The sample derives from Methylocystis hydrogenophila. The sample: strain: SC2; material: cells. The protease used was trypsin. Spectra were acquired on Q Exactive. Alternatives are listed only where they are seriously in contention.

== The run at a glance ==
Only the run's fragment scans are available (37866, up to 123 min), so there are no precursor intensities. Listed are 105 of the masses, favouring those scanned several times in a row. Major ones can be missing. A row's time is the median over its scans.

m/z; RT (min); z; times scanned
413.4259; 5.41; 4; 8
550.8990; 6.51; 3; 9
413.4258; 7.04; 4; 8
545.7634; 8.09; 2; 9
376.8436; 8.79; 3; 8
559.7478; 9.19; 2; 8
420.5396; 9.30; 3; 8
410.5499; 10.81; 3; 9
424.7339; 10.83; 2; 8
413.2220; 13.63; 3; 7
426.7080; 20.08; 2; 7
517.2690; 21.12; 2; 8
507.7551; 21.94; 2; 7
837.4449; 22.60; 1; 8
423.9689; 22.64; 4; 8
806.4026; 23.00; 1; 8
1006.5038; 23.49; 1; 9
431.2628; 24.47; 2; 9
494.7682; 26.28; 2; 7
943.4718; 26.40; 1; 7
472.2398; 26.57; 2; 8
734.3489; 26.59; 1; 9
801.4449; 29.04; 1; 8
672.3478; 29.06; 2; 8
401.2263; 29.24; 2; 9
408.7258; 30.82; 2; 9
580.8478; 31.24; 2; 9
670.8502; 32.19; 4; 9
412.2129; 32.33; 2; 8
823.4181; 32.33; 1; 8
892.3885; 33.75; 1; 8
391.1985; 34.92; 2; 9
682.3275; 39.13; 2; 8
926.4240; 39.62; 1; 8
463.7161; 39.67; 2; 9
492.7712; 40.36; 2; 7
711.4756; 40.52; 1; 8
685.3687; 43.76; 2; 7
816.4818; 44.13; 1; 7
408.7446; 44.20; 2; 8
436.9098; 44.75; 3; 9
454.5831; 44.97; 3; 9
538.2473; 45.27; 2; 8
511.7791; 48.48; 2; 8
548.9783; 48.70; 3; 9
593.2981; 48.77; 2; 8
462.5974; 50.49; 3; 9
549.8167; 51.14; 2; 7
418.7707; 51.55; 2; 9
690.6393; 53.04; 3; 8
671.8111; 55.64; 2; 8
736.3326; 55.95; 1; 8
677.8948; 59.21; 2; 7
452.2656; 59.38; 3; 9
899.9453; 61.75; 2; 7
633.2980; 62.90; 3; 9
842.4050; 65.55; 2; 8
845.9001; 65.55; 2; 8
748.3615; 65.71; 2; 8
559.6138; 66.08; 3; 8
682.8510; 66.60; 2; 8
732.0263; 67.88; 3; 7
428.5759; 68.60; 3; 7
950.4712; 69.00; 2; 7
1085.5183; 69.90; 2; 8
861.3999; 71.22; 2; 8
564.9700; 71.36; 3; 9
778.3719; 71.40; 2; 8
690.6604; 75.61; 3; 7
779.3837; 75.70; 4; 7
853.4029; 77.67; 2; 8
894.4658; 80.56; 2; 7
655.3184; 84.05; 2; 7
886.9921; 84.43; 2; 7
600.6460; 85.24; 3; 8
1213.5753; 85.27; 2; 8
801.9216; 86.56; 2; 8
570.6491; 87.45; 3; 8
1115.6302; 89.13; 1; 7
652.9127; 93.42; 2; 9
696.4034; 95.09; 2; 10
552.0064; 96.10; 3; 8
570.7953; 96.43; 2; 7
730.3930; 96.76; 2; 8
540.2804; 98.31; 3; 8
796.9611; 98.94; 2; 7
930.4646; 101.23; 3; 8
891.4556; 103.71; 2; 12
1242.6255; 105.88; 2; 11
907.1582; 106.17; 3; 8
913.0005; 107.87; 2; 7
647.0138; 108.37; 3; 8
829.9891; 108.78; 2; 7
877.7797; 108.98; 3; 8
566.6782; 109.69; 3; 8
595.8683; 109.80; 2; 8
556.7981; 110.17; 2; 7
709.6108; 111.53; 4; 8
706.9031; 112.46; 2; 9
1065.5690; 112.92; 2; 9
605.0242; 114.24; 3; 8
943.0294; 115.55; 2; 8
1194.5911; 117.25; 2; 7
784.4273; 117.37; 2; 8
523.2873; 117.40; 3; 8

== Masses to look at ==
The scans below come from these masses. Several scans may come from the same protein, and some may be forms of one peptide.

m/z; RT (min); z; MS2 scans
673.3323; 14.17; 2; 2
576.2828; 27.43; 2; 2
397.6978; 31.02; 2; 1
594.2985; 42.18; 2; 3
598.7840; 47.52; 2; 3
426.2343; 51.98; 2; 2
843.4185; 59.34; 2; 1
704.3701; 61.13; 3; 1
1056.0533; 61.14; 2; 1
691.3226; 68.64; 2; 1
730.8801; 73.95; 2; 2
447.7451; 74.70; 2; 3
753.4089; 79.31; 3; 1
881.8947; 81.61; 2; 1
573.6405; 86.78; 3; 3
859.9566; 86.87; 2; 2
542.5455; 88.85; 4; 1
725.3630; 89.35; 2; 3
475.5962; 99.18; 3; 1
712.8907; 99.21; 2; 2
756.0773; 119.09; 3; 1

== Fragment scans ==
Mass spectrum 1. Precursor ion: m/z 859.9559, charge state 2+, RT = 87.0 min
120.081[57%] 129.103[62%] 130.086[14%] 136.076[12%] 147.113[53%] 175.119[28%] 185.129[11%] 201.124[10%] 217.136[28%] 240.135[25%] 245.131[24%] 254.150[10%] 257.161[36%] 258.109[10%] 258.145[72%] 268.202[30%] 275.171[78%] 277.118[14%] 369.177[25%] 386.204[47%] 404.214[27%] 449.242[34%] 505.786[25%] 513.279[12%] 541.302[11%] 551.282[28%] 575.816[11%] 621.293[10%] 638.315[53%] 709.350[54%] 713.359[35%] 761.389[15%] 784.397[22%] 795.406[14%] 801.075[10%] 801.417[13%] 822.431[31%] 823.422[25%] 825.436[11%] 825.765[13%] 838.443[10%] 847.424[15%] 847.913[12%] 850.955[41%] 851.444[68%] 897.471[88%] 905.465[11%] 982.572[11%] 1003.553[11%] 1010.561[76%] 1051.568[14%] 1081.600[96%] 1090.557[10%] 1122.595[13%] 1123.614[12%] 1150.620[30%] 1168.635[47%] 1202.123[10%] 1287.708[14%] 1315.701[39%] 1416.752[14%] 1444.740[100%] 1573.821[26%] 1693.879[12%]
Ions assigned: y(1) +K at 147.113; y(2) +Q at 275.171; y(3) +E at 404.214; y(4) +F at 551.282; y(5) +S at 638.315; y(6) +A at 709.350; y(7) +L at 822.431; b(4) at 513.279; b(6) +AE at 713.359; b(7) +A at 784.397; b(8) +L at 897.471; b(8)^2 at 449.242; b(9) +L at 1010.561; b(9)^2 at 505.786; b(10) +A at 1081.600; b(10)^2 at 541.302; b(11) +S at 1168.635; b(12) +F at 1315.701; b(13) +E at 1444.740; y(1)-H2O at 129.103; y(1)-NH3 at 130.086; y(2)-H2O at 257.161; y(2)-NH3 at 258.145; y(3)-H2O at 386.204; y(5)-NH3 at 621.293; b(11)-H2O at 1150.620; b(11)-H2O^2 at 575.816; a(9) at 982.572; a(12) at 1287.708; a(13) at 1416.752; p-H2O^2 at 850.955; p-NH3^2 at 851.444; internal-AL at 185.129; internal-EQ at 258.109; internal-FE at 277.118; F immonium at 120.081
Proposed peptides:
  LRNEAEALLASFEQK, 99%

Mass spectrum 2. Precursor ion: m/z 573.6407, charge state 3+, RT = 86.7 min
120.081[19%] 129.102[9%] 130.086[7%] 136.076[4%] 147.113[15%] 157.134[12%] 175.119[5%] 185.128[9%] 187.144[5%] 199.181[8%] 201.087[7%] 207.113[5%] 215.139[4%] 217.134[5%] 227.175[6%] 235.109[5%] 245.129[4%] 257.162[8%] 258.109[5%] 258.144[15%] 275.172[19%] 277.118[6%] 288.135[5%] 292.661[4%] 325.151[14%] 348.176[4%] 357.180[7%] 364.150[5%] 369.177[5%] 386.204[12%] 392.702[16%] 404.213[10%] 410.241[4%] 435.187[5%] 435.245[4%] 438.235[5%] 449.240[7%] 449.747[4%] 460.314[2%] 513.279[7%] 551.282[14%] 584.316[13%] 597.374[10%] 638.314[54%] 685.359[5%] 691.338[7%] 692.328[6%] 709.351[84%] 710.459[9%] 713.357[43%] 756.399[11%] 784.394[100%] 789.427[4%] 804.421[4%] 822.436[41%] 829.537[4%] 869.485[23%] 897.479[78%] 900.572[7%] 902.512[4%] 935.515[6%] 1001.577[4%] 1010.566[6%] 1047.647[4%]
The same neutral mass as scan 1, at another charge and at about the same time. The peaks in common include that scan's b(9), y(1), y(2), y(3), y(4), y(5), y(6) and y(7).
Ions assigned: y(1) +K at 147.113; y(2) +Q at 275.172; y(3) +E at 404.213; y(4) +F at 551.282; y(5) +S at 638.314; y(6) +A at 709.351; y(7) +L at 822.436; y(8) +L at 935.515; b(4) at 513.279; b(5) +A at 584.316; b(5)^2 at 292.661; b(6) +E at 713.357; b(6)^2 at 357.180; b(7) +A at 784.394; b(7)^2 at 392.702; b(8) +L at 897.479; b(8)^2 at 449.240; b(9) +L at 1010.566; y(1)-H2O at 129.102; y(1)-NH3 at 130.086; y(2)-H2O at 257.162; y(2)-NH3 at 258.144; y(3)-H2O at 386.204; y(6)-H2O at 691.338; y(6)-NH3 at 692.328; y(7)-H2O at 804.421; b(6)-H2O^2 at 348.176; a(6) at 685.359; a(7) at 756.399; a(8) at 869.485; internal-AL-CO at 157.134; internal-AL at 185.128; internal-LL-CO at 199.181; internal-EA at 201.087; internal-SF-CO at 207.113; internal-LL at 227.175; internal-SF at 235.109; internal-EQ at 258.109; internal-FE at 277.118; internal-SFE at 364.150; internal-ASFE at 435.187; F immonium at 120.081
Proposed peptides:
  LRNEAEALLASFEQK, 99%

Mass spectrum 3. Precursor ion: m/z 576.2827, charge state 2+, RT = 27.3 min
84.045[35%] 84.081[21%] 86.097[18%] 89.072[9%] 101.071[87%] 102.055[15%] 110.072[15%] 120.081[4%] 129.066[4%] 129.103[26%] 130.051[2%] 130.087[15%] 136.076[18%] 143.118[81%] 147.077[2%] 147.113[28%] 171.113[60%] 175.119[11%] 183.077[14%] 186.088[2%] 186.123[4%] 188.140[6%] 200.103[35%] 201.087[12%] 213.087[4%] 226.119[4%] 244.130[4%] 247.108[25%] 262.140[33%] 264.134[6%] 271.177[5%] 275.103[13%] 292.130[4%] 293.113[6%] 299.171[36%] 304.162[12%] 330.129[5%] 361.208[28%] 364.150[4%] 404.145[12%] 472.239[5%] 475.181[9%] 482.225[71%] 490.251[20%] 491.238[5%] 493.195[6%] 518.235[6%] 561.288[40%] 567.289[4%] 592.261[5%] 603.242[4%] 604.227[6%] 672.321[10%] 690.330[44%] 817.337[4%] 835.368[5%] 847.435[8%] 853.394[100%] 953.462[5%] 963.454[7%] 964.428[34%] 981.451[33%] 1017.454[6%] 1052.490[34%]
Ions assigned: y(1) +K at 147.113; y(2) +D at 262.140; y(3) +V at 361.208; y(4) +E at 490.251; y(5) +A at 561.288; y(6) +E at 690.330; y(7) +Y at 853.394; y(8) +Q at 981.451; y(9) +A at 1052.490; b(2) +VA at 171.113; b(3) +Q at 299.171; y(1)-H2O at 129.103; y(1)-NH3 at 130.087; y(2)-H2O at 244.130; y(4)-H2O at 472.239; y(6)-H2O at 672.321; y(8)-NH3 at 964.428; y(8)-H2O^2 at 482.225; y(9)-NH3^2 at 518.235; a(2) at 143.118; a(3) at 271.177; internal-EA-H2O at 183.077; internal-AQ at 200.103; internal-EA at 201.087; internal-QY-CO at 264.134; internal-YE-H2O at 275.103; internal-QY at 292.130; internal-YE at 293.113; internal-EAE at 330.129; internal-YEA at 364.150; internal-YEAE at 493.195; E-H2O immonium at 84.045; K-NH3 immonium at 84.081; Q immonium at 101.071; E immonium at 102.055; Y immonium at 136.076
Proposed peptides:
  VAQYEAEVDK, 99%

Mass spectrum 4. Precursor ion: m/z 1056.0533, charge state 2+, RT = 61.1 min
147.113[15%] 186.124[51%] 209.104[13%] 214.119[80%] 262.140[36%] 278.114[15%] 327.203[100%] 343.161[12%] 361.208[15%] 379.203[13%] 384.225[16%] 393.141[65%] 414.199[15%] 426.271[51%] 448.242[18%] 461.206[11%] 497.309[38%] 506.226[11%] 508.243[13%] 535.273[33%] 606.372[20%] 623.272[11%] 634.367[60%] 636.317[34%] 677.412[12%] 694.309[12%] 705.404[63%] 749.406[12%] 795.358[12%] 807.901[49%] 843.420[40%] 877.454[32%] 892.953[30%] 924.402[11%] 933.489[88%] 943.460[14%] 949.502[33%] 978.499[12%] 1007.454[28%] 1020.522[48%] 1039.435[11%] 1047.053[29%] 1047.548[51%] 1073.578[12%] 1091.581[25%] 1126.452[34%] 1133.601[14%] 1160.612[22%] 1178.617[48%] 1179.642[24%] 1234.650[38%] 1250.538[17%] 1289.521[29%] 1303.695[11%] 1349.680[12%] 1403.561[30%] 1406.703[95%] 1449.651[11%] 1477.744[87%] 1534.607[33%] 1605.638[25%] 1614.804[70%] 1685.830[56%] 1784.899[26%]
Ions assigned: y(1) +K at 147.113; y(2) +D at 262.140; y(3) +V at 361.208; y(4) +S at 448.242; y(5) +S at 535.273; y(6) +T at 636.317; y(7) +L at 749.406; y(9) +PS at 933.489; y(10) +S at 1020.522; y(11) +L at 1133.601; y(12) +T at 1234.650; y(13) +D at 1349.680; y(14) +G at 1406.703; y(15) +A at 1477.744; y(16) +H at 1614.804; y(16)^2 at 807.901; y(17) +A at 1685.830; y(17)^2 at 843.420; y(18) +V at 1784.899; y(18)^2 at 892.953; y(19)^2 +I at 949.502; b(2) +NV at 214.119; b(3) +I at 327.203; b(4) +V at 426.271; b(5) +A at 497.309; b(6) +H at 634.367; b(7) +A at 705.404; b(9) +GD at 877.454; b(10) +T at 978.499; b(11) +L at 1091.581; b(12) +S at 1178.617; b(11)-H2O at 1073.578; b(12)-H2O at 1160.612; a(2) at 186.124; a(6) at 606.372; a(7) at 677.412; p-H2O^2 at 1047.053; p-NH3^2 at 1047.548; internal-AH at 209.104
Proposed peptides:
  NVIVAHAGDTLSPSLTSSVDK, 99%
Probably mixed in: YNDLAMNYSDETADEMTK (2+, m/z 1055.93): b(2) at 278.114; y(3) at 379.203; b(3) at 393.141; b(4) at 506.226; y(4) at 508.243; y(5) at 623.272; y(6) at 694.309; y(7) at 795.358; y(8) at 924.402; y(10) at 1126.452; y(11) at 1289.521; y(12) at 1403.561; y(13) at 1534.607; y(14) at 1605.638

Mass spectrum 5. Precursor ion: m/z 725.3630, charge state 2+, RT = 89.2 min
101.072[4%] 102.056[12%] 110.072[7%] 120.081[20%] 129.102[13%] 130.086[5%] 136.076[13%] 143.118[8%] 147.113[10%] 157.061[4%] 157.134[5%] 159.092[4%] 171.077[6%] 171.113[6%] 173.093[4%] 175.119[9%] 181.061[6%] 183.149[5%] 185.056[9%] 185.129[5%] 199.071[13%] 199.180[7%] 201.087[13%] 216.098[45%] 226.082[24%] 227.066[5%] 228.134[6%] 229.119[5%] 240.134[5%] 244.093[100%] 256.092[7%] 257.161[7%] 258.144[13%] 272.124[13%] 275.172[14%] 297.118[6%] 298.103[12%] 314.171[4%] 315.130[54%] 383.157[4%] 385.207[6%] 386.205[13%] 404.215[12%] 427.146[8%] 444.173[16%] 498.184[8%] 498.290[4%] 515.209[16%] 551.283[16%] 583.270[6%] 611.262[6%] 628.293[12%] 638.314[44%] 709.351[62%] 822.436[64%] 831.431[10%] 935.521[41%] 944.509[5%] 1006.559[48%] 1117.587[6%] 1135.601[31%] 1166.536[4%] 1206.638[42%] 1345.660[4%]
Compared with scan 1, the neutral mass is about 269.19 Da lighter. Recurring here: that scan's y(1), y(2), y(3), y(4), y(5), y(6) and y(7). Shifted by that mass: scan 1's b(4) to 244.093 (b(2) here), b(6) to 444.173 (b(4) here), b(7) to 515.209 (b(5) here), b(8) to 628.293 (b(6) here).
Ions assigned: y(1) +K at 147.113; y(2) +Q at 275.172; y(3) +E at 404.215; y(4) +F at 551.283; y(5) +S at 638.314; y(6) +A at 709.351; y(7) +L at 822.436; y(8) +L at 935.521; y(9) +A at 1006.559; y(10) +E at 1135.601; y(11) +A at 1206.638; b(2) +NE at 244.093; b(3) +A at 315.130; b(4) +E at 444.173; b(5) +A at 515.209; b(6) +L at 628.293; y(1)-H2O at 129.102; y(1)-NH3 at 130.086; y(2)-H2O at 257.161; y(2)-NH3 at 258.144; y(3)-H2O at 386.205; y(10)-H2O at 1117.587; b(2)-H2O at 226.082; b(2)-NH3 at 227.066; b(3)-H2O at 297.118; b(3)-NH3 at 298.103; b(4)-NH3 at 427.146; b(5)-NH3 at 498.184; b(6)-NH3 at 611.262; a(2) at 216.098; internal-AL-CO at 157.134; internal-EA-CO at 173.093; internal-AL at 185.129; internal-EA at 201.087; internal-AEA at 272.124; internal-EAL at 314.171; internal-AEAL at 385.207; Q immonium at 101.072; E immonium at 102.056; F immonium at 120.081
Proposed peptides:
  NEAEALLASFEQK, 99%

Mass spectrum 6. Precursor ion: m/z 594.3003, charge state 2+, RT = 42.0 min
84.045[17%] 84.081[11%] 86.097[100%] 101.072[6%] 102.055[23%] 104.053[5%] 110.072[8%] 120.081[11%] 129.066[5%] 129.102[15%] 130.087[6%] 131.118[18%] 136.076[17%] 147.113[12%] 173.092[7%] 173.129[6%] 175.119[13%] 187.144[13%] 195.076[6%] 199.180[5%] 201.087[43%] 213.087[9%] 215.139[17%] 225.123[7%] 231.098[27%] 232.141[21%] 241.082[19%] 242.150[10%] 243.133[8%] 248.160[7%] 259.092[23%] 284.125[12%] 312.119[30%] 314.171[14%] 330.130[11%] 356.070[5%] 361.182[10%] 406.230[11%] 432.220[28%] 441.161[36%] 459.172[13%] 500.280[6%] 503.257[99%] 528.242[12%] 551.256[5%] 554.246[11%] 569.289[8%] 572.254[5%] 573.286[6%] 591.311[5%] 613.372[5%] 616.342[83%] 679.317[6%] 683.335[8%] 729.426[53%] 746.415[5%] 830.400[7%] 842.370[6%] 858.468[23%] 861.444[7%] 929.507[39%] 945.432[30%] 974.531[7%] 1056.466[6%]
Ions assigned: y(1) +R at 175.119; y(2) +G at 232.141; y(3) +E at 361.182; y(4) +A at 432.220; y(5) +A at 503.257; y(6) +I at 616.342; y(7) +L at 729.426; y(8) +E at 858.468; y(9) +A at 929.507; b(2) +EE at 259.092; b(3) +A at 330.130; b(4) +E at 459.172; b(5) +L at 572.254; b(2)-H2O at 241.082; b(3)-H2O at 312.119; b(4)-H2O at 441.161; b(5)-H2O at 554.246; a(1) at 102.055; a(2) at 231.098; internal-EA-CO at 173.092; internal-EA at 201.087; internal-EL-CO at 215.139; internal-EL-H2O at 225.123; internal-EL at 243.133; internal-AEL at 314.171; E-H2O immonium at 84.045; L/I immonium at 86.097
Proposed peptides:
  EEAELIAAEGR, 99%

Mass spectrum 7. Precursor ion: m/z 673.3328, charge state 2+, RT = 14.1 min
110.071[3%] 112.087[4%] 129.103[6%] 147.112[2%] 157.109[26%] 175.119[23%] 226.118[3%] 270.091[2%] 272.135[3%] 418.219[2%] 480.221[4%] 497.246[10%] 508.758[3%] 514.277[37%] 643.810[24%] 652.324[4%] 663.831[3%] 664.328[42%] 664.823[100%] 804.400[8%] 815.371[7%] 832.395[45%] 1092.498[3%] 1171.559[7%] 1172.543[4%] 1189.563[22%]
Ions assigned: no assignments
Proposed peptides: unknown

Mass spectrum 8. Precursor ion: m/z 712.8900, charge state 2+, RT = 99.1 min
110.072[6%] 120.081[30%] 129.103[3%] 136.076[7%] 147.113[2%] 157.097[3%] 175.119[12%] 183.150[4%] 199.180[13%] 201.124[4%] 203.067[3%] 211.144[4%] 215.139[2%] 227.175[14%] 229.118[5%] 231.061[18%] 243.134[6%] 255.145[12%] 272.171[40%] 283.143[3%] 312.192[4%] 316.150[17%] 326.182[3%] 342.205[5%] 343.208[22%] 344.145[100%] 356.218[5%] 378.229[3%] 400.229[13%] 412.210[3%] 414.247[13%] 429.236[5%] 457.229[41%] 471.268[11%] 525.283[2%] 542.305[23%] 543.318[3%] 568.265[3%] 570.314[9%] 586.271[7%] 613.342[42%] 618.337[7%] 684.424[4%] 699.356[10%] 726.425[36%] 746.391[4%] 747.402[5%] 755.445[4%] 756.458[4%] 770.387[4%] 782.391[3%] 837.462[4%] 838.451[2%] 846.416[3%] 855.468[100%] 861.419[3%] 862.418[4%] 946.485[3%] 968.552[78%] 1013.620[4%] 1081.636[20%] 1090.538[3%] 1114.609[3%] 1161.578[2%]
Ions assigned: no assignments
Proposed peptides: unassigned

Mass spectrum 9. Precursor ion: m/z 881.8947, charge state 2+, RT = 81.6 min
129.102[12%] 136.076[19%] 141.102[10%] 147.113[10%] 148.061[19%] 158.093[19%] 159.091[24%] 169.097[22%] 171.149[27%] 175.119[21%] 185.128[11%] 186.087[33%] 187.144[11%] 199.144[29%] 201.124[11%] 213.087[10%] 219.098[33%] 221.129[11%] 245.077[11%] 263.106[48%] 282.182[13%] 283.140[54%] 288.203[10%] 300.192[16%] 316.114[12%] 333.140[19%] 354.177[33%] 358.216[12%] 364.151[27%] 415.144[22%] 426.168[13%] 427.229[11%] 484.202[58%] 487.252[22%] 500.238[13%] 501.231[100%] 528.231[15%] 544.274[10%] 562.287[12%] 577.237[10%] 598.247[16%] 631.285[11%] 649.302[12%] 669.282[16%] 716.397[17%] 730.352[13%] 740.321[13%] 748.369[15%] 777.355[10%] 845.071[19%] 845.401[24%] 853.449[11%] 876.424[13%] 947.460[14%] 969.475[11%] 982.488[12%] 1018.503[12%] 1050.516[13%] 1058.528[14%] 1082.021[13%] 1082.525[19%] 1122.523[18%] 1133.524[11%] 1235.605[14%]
Ions assigned: y(1) +E at 148.061; y(2) +A at 219.098; y(3) +N at 333.140; y(5) +PA at 501.231; b(2) +VV at 199.144; b(3) +T at 300.192; b(5) +FD at 562.287; b(6) +W at 748.369; b(7) +Q at 876.424; b(8) +A at 947.460; b(9) +A at 1018.503; b(10) +D at 1133.524; y(3)-NH3 at 316.114; y(5)-NH3 at 484.202; b(3)-H2O at 282.182; b(5)-H2O at 544.274; b(6)-H2O at 730.352; a(2) at 171.149; internal-PAN at 283.140; internal-PANA at 354.177; internal-TFD at 364.151; internal-FDWQ at 577.237; W immonium at 159.091
Proposed peptides:
  VVTFDWQAADEPANAE, 99%

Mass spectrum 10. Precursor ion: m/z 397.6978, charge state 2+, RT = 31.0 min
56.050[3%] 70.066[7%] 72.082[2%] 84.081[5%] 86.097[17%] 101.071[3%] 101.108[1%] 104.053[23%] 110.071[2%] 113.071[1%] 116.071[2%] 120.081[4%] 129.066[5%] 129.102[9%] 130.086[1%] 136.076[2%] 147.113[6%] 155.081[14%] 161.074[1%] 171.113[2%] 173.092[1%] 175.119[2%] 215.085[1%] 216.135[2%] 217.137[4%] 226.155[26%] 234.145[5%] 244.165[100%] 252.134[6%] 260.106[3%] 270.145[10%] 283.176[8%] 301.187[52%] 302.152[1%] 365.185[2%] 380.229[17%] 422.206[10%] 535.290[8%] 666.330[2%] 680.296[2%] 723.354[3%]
Ions assigned: y(1) +K at 147.113; y(2) +S at 234.145; y(3) +M at 365.185; y(4) +G at 422.206; y(5) +I at 535.290; y(6) +M at 666.330; y(7) +G at 723.354; b(2) +AG at 129.066; b(3) +M at 260.106; y(1)-H2O at 129.102; y(1)-NH3 at 130.086; y(2)-H2O at 216.135; a(2) at 101.071; internal-GMI at 302.152; K-NH3 immonium at 84.081; L/I immonium at 86.097; K immonium at 101.108; M immonium at 104.053
Proposed peptides:
  AGMIGMSK, 99%

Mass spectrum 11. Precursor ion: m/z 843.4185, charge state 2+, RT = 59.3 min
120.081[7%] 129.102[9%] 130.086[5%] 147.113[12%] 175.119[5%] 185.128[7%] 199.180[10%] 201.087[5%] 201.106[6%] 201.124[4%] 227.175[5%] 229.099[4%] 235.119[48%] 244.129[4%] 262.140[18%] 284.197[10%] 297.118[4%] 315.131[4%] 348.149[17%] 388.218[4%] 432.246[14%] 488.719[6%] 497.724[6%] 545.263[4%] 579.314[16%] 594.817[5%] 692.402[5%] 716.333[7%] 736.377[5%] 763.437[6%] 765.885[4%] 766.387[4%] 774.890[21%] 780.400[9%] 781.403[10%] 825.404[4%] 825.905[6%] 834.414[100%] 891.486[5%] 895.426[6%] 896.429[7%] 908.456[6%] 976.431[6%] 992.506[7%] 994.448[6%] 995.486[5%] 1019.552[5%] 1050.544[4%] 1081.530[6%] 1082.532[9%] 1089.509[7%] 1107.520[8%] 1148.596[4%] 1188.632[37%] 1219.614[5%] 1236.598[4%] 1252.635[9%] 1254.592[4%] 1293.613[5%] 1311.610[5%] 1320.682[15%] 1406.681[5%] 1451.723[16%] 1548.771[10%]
Ions assigned: no assignments
Proposed peptides: unknown

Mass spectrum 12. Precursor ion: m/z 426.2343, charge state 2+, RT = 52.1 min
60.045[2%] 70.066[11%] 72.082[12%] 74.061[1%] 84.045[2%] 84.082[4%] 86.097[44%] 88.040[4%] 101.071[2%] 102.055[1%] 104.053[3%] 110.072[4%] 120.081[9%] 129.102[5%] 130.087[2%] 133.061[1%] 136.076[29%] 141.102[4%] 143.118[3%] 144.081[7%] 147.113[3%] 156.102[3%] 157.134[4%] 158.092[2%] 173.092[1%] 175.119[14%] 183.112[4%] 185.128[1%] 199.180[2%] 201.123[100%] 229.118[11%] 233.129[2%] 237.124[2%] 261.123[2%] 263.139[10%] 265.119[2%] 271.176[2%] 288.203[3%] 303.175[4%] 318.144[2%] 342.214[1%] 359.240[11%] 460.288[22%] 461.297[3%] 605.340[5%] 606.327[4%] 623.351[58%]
Ions assigned: y(1) +R at 175.119; y(2) +L at 288.203; y(3) +A at 359.240; y(4) +T at 460.288; y(5) +Y at 623.351; b(2) +DI at 229.118; y(1)-NH3 at 158.092; y(2)-NH3 at 271.176; y(3)-NH3 at 342.214; y(5)-H2O at 605.340; y(5)-NH3 at 606.327; y(5)-H2O^2 at 303.175; a(1) at 88.040; a(2) at 201.123; internal-AL-CO at 157.134; internal-TA at 173.092; internal-AL at 185.128; internal-YT-CO at 237.124; internal-YT at 265.119; T immonium at 74.061; L/I immonium at 86.097; Y immonium at 136.076
Proposed peptides:
  DIYTALR, 85%
  another sequence or form, 15%

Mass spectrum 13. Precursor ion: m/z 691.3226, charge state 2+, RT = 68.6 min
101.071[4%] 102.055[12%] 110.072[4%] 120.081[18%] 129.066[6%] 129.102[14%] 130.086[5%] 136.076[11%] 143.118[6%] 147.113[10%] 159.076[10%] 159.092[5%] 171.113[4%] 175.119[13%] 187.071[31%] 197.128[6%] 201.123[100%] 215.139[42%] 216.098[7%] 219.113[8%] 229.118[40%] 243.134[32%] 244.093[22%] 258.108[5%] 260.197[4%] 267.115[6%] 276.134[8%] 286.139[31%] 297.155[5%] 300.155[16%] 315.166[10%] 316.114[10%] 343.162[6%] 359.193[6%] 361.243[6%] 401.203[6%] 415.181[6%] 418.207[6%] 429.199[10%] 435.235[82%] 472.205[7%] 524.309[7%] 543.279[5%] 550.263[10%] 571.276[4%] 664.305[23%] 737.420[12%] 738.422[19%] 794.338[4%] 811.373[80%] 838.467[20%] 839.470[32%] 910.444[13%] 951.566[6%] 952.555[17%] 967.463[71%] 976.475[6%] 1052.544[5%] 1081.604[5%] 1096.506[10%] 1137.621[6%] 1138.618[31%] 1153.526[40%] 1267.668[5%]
Ions assigned: y(1) +R at 175.119; y(3) +PY at 435.235; y(4) +D at 550.263; y(5) +N at 664.305; y(6) +F at 811.373; y(7) +V at 910.444; y(8) +G at 967.463; y(9) +E at 1096.506; y(10) +G at 1153.526; b(2) +DL at 229.118; b(3) +G at 286.139; b(4) +E at 415.181; b(5) +G at 472.205; b(6) +V at 571.276; y(3)-NH3 at 418.207; a(2) at 201.123; a(6) at 543.279; internal-LG-CO at 143.118; internal-GE-CO at 159.076; internal-LG at 171.113; internal-GE at 187.071; internal-GEG at 244.093; internal-GEGV at 343.162; E immonium at 102.055; F immonium at 120.081; Y immonium at 136.076
Proposed peptides:
  DLGEGVFNDPYR, 99%
Probably mixed in: LEGELTGGVYTLK (2+, m/z 690.37): y(1) at 147.113; b(2) at 243.134; y(2) at 260.197; b(3) at 300.155; y(3) at 361.243; b(4) at 429.199; y(4) at 524.309; y(7) at 737.420; y(8) at 838.467; y(11) at 1137.621

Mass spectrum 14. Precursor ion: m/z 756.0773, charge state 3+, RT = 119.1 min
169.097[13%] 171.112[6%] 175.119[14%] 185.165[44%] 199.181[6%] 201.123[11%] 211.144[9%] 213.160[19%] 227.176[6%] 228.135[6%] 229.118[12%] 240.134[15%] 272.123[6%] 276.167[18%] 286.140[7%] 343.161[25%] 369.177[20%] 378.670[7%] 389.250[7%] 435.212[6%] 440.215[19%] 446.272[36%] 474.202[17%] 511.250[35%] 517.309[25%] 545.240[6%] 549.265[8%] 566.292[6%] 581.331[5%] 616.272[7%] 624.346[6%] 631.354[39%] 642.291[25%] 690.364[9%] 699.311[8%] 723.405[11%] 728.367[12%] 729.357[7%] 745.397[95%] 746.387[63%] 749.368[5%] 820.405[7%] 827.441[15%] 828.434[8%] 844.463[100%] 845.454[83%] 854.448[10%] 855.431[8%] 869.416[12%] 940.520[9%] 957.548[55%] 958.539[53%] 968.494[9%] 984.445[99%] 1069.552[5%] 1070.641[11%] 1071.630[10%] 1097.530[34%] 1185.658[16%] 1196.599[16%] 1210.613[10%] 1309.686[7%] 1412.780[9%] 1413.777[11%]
Ions assigned: y(1) +R at 175.119; y(2) +T at 276.167; y(3) +I at 389.250; y(4) +G at 446.272; y(5) +A at 517.309; y(6) +N at 631.354; y(7) +N at 745.397; y(8) +V at 844.463; y(9) +L at 957.548; y(10) +I at 1070.641; y(11) +D at 1185.658; y(14) +GGL at 1412.780; b(2) +LV at 213.160; b(6) at 581.331; b(8) +AA at 723.405; b(9) +M at 854.448; b(11) +GG at 968.494; b(13) +LD at 1196.599; b(14) +I at 1309.686; y(7)-NH3 at 728.367; y(8)-NH3 at 827.441; y(9)-NH3 at 940.520; a(2) at 185.165; internal-PA at 169.097; internal-GL at 171.112; internal-IL-CO at 199.181; internal-LD-CO at 201.123; internal-IL at 227.176; internal-GGL at 228.135; internal-LD at 229.118; internal-PAA at 240.134; internal-AAE at 272.123; internal-GLD at 286.140; internal-AAEA at 343.161; internal-PAAE at 369.177; internal-PAAEA at 440.215; internal-PAAEAA at 511.250; y(14)+i at 1413.777
Proposed peptides:
  LVPAAEAAMGGLDILVNNAGITR, 99%

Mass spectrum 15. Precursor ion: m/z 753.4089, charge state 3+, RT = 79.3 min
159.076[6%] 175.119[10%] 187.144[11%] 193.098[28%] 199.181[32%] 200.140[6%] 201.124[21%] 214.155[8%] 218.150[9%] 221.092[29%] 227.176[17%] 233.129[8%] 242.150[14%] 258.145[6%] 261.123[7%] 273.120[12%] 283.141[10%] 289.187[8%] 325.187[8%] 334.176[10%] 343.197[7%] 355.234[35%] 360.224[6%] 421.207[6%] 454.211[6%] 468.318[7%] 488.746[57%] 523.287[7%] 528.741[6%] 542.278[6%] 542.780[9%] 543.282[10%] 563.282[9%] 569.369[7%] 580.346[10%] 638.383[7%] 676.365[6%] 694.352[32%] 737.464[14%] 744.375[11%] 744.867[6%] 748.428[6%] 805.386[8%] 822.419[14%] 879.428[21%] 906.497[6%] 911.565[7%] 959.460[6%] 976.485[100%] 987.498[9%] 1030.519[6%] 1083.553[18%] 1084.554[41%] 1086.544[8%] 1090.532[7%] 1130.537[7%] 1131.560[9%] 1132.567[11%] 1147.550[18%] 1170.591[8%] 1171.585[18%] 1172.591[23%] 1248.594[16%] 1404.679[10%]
Ions assigned: y(2) +AK at 218.150; y(3) +A at 289.187; y(4) +A at 360.224; y(5) +Y at 523.287; y(7) +GN at 694.352; y(9) +GQ at 879.428; y(10) +P at 976.485; y(10)^2 at 488.746; y(11) +N at 1090.532; y(12) +G at 1147.550; y(13) +T at 1248.594; y(15) +GV at 1404.679; b(2) +II at 227.176; b(3) +Q at 355.234; b(4) +I at 468.318; b(5) +T at 569.369; b(9) at 911.565; y(2)-H2O at 200.140; y(2)-NH3 at 201.124; y(4)-NH3 at 343.197; y(8)-NH3 at 805.386; y(10)-NH3 at 959.460; b(6)-H2O at 638.383; a(2) at 199.181; internal-TG at 159.076; internal-IQ-CO at 214.155; internal-IQ at 242.150; internal-GVT at 258.145; internal-TGN at 273.120; internal-PGQ at 283.141
Proposed peptides:
  IIQITSVVGVTGNPGQGNYAAAK, 99%

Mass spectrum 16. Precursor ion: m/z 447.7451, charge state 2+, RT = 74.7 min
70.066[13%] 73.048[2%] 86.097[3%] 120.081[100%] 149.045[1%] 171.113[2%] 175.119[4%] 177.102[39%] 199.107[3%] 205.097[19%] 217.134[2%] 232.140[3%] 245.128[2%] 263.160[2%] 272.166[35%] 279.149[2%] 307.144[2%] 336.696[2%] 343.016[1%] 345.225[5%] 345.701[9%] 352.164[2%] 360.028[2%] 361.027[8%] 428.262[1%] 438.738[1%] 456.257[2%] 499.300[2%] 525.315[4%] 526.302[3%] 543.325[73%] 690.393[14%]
Ions assigned: y(1) +R at 175.119; y(2) +G at 232.140; y(3) +L at 345.225; y(5) +PT at 543.325; y(5)^2 at 272.166; y(6) +F at 690.393; y(6)^2 at 345.701; b(2) +GF at 205.097; b(3) +F at 352.164; y(4)-H2O at 428.262; y(5)-H2O at 525.315; y(5)-NH3 at 526.302; y(5)-H2O^2 at 263.160; y(6)-H2O^2 at 336.696; a(2) at 177.102; p-H2O^2 at 438.738; internal-LG at 171.113; internal-PT at 199.107; internal-FP-CO at 217.134; internal-FP at 245.128; P immonium at 70.066; L/I immonium at 86.097; F immonium at 120.081
Proposed peptides:
  GFFPTLGR, 98%

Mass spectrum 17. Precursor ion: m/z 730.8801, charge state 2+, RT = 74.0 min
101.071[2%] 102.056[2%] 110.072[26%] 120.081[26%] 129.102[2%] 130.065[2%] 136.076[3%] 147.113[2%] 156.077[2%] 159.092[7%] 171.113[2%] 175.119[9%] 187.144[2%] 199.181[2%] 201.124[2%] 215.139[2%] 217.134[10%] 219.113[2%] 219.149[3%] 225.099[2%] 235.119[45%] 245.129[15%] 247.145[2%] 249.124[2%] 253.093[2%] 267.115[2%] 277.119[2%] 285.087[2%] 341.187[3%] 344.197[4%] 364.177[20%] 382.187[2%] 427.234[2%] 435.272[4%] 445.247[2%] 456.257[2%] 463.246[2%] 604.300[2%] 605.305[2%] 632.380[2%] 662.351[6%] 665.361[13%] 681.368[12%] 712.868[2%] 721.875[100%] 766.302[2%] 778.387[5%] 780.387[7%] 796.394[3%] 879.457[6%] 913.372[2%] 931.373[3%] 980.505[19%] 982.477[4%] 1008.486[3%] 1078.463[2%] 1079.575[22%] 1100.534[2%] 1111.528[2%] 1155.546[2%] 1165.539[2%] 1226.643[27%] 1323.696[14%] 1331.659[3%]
Ions assigned: y(1) +R at 175.119; y(3) +FL at 435.272; y(5) +TE at 665.361; y(6) +D at 780.387; y(7) +V at 879.457; y(8) +T at 980.505; y(9) +V at 1079.575; y(10) +F at 1226.643; y(11) +P at 1323.696; y(11)^2 at 662.351; b(2) +HP at 235.119; b(3) +F at 382.187; b(6) +VTV at 681.368; b(6)^2 at 341.187; b(7) +D at 796.394; y(10)-NH3^2 at 605.305; b(3)-H2O at 364.177; b(4)-H2O at 463.246; b(7)-H2O at 778.387; b(9)-H2O at 1008.486; b(10)-H2O at 1155.546; p-H2O^2 at 721.875; internal-VT at 201.124; internal-PF-CO at 217.134; internal-FV-CO at 219.149; internal-PF at 245.129; internal-FV at 247.145; internal-EF-CO at 249.124; internal-EF at 277.119; internal-PFV at 344.197; internal-PFVT at 445.247; E immonium at 102.056; H immonium at 110.072; F immonium at 120.081
Proposed peptides:
  HPFVTVDTEFLR, 99%

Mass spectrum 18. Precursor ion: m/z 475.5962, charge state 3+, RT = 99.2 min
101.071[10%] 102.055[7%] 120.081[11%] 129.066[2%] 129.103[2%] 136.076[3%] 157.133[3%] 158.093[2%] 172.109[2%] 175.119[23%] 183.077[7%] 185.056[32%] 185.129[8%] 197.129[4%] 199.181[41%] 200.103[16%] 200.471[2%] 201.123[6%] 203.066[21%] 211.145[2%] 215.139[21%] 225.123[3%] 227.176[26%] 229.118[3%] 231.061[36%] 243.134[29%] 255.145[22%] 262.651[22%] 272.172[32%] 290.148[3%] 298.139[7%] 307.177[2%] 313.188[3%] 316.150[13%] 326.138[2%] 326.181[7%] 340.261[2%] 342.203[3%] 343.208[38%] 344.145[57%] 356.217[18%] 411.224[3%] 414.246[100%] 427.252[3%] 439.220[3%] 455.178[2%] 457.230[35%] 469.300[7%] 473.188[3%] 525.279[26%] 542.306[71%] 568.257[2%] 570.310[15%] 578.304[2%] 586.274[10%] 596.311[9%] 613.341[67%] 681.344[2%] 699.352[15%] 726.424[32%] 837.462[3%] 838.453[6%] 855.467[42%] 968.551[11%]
Ions assigned: no assignments
Proposed peptides: no confident match

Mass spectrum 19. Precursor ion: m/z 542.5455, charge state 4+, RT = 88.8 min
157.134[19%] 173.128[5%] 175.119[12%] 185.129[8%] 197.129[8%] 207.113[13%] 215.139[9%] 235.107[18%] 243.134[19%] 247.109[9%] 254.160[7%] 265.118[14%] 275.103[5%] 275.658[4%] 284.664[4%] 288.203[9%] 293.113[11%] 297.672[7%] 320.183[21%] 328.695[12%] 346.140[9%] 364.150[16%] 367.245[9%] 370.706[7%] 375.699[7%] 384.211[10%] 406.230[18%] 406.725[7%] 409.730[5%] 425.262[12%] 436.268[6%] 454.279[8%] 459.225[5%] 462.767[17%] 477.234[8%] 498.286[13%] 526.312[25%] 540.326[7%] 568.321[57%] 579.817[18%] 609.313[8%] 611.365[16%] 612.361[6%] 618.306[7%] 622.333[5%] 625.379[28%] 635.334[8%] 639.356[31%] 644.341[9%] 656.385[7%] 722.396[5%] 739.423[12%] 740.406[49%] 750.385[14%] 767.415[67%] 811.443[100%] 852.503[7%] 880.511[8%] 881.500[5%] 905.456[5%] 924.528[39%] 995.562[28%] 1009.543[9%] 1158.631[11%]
Ions assigned: y(1) +R at 175.119; y(2) +L at 288.203; y(3) +H at 425.262; y(4) +T at 526.312; y(5) +V at 625.379; y(6) +D at 740.406; y(6)^2 at 370.706; y(7) +A at 811.443; y(8) +I at 924.528; y(8)^2 at 462.767; y(9) +A at 995.562; y(9)^2 at 498.286; y(10) +Y at 1158.631; y(10)^2 at 579.817; y(11)^2 +E at 644.341; b(2) +RP at 254.160; b(3) +L at 367.245; b(4) +S at 454.279; b(5) +N at 568.321; b(5)^2 at 284.664; b(6) +A at 639.356; b(6)^2 at 320.183; b(7) +Q at 767.415; b(7)^2 at 384.211; b(9) +IE at 1009.543; y(6)-H2O at 722.396; y(11)-H2O^2 at 635.334; b(4)-H2O at 436.268; b(5)-H2O^2 at 275.658; b(7)-NH3 at 750.385; b(7)-NH3^2 at 375.699; a(5) at 540.326; a(6) at 611.365; a(7) at 739.423; internal-AI-CO at 157.134; internal-AI at 185.129; internal-YA-CO at 207.113; internal-IE-CO at 215.139; internal-YA at 235.107; internal-IE at 243.134; internal-EY-CO at 265.118; internal-EY-H2O at 275.103; internal-EY at 293.113; internal-EYA-H2O at 346.140; internal-EYA at 364.150; internal-IEYA at 477.234
Proposed peptides:
  RPLSNAQIEYAIADVTHLR, 99%

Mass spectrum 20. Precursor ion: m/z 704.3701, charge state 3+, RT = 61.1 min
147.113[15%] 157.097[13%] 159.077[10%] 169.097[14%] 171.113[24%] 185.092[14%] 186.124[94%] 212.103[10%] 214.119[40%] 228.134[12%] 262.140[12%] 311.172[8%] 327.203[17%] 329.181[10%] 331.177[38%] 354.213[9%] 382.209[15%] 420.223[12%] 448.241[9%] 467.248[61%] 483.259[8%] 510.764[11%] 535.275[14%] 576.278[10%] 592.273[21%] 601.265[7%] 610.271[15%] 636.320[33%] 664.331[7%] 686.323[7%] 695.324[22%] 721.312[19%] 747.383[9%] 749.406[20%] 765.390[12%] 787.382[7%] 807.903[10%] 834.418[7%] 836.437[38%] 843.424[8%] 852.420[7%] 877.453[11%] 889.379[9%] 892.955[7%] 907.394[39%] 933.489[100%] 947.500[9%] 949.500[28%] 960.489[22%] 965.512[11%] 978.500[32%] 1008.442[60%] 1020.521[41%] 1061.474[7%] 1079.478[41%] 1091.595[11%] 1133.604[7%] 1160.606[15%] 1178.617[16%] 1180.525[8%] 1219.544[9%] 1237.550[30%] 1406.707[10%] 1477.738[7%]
Same neutral mass as scan 4, at another charge and at about the same time. Shared peaks include that scan's y(10), y(11), y(14), y(15), y(16)^2, y(17)^2, y(18)^2 and y(19)^2.
Ions assigned: y(1) +K at 147.113; y(2) +D at 262.140; y(4) +SV at 448.241; y(5) +S at 535.275; y(6) +T at 636.320; y(7) +L at 749.406; y(8) +S at 836.437; y(9) +P at 933.489; y(9)^2 at 467.248; y(10) +S at 1020.521; y(10)^2 at 510.764; y(11) +L at 1133.604; y(14) +GDT at 1406.707; y(15) +A at 1477.738; y(16)^2 +H at 807.903; y(17)^2 +A at 843.424; y(18)^2 +V at 892.955; y(19)^2 +I at 949.500; b(2) +NV at 214.119; b(3) +I at 327.203; b(9) at 877.453; b(10) +T at 978.500; b(11) +L at 1091.595; b(12) +S at 1178.617; y(17)-H2O^2 at 834.418; b(10)-H2O at 960.489; b(12)-H2O at 1160.606; a(2) at 186.124; internal-SP-CO at 157.097; internal-VA at 171.113; internal-SP at 185.092
Proposed peptides:
  NVIVAHAGDTLSPSLTSSVDK, 99%

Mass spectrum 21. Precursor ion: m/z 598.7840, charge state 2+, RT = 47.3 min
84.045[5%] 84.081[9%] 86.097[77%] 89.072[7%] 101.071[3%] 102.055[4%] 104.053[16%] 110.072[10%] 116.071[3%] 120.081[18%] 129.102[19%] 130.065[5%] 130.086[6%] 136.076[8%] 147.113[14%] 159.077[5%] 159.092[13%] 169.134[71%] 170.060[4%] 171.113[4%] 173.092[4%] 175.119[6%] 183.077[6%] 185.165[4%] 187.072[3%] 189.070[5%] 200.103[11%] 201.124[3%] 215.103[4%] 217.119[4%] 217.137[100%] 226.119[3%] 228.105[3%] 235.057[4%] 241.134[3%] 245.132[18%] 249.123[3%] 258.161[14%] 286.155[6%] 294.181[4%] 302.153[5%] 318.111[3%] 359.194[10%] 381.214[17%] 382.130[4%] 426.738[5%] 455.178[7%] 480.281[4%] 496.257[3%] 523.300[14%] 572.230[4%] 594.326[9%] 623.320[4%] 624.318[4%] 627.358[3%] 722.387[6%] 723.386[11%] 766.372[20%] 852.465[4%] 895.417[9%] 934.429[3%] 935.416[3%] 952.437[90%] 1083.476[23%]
Ions assigned: no assignments
Proposed peptides: unassigned

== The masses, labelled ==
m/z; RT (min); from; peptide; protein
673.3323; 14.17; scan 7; unknown; -
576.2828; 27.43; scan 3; VAQYEAEVDK; Bifunctional metallophosphatase/5'-nucleotidase (A0A3G8M278)
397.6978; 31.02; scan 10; AGMIGMSK; fabG
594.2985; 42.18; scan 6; EEAELIAAEGR; atpF
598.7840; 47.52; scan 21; unknown; -
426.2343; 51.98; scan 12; DIYTALR; rnd
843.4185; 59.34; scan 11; unknown; -
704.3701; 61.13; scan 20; NVIVAHAGDTLSPSLTSSVDK; Bifunctional metallophosphatase/5'-nucleotidase (A0A3G8M278)
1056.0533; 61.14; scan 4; NVIVAHAGDTLSPSLTSSVDK; Bifunctional metallophosphatase/5'-nucleotidase (A0A3G8M278)
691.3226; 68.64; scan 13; DLGEGVFNDPYR; Uncharacterized protein (A0A3G8M985)
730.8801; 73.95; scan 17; HPFVTVDTEFLR; rnd
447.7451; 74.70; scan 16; GFFPTLGR; Uncharacterized protein (A0A3G8M985)
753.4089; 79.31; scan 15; IIQITSVVGVTGNPGQGNYAAAK; fabG
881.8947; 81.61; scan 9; VVTFDWQAADEPANAE; rnd
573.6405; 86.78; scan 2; LRNEAEALLASFEQK; atpF
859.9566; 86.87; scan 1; LRNEAEALLASFEQK; atpF
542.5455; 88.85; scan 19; RPLSNAQIEYAIADVTHLR; rnd
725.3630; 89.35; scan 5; NEAEALLASFEQK; atpF
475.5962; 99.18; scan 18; unknown; -
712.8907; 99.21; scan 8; unknown; -
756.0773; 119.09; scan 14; LVPAAEAAMGGLDILVNNAGITR; a variant or close relative of fabG

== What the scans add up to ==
- Scans 1, 2, 5 and 6: 3 peptides of ATP synthase subunit b (atpF, A0ABX6EFT6, Methylocystis rosea). These scans cover residues 50-64 and 81-91 of its 159 residues.
- Scans 3, 4 and 20: 2 peptides of Bifunctional metallophosphatase/5'-nucleotidase (EHO51_04620, A0A3G8M278, Methylocystis rosea). These scans cover residues 70-90 and 293-302 of its 502 residues.
- Scans 9, 12, 17 and 19: 4 peptides of Ribonuclease D (rnd, A0A3G8M4S0, Methylocystis rosea). These scans cover residues 20-31, 141-166 and 375-390 of its 390 residues.
- Scans 10, 14 and 15: 3 peptides of 3-oxoacyl-[acyl-carrier-protein] reductase (fabG, A0ABX6EHI8, Methylocystis rosea) or of its close relatives.
- Scans 13 and 16: 2 peptides of Uncharacterized protein (EHO51_13475, A0A3G8M985, Methylocystis rosea). These scans cover residues 254-265 and 282-289 of its 291 residues.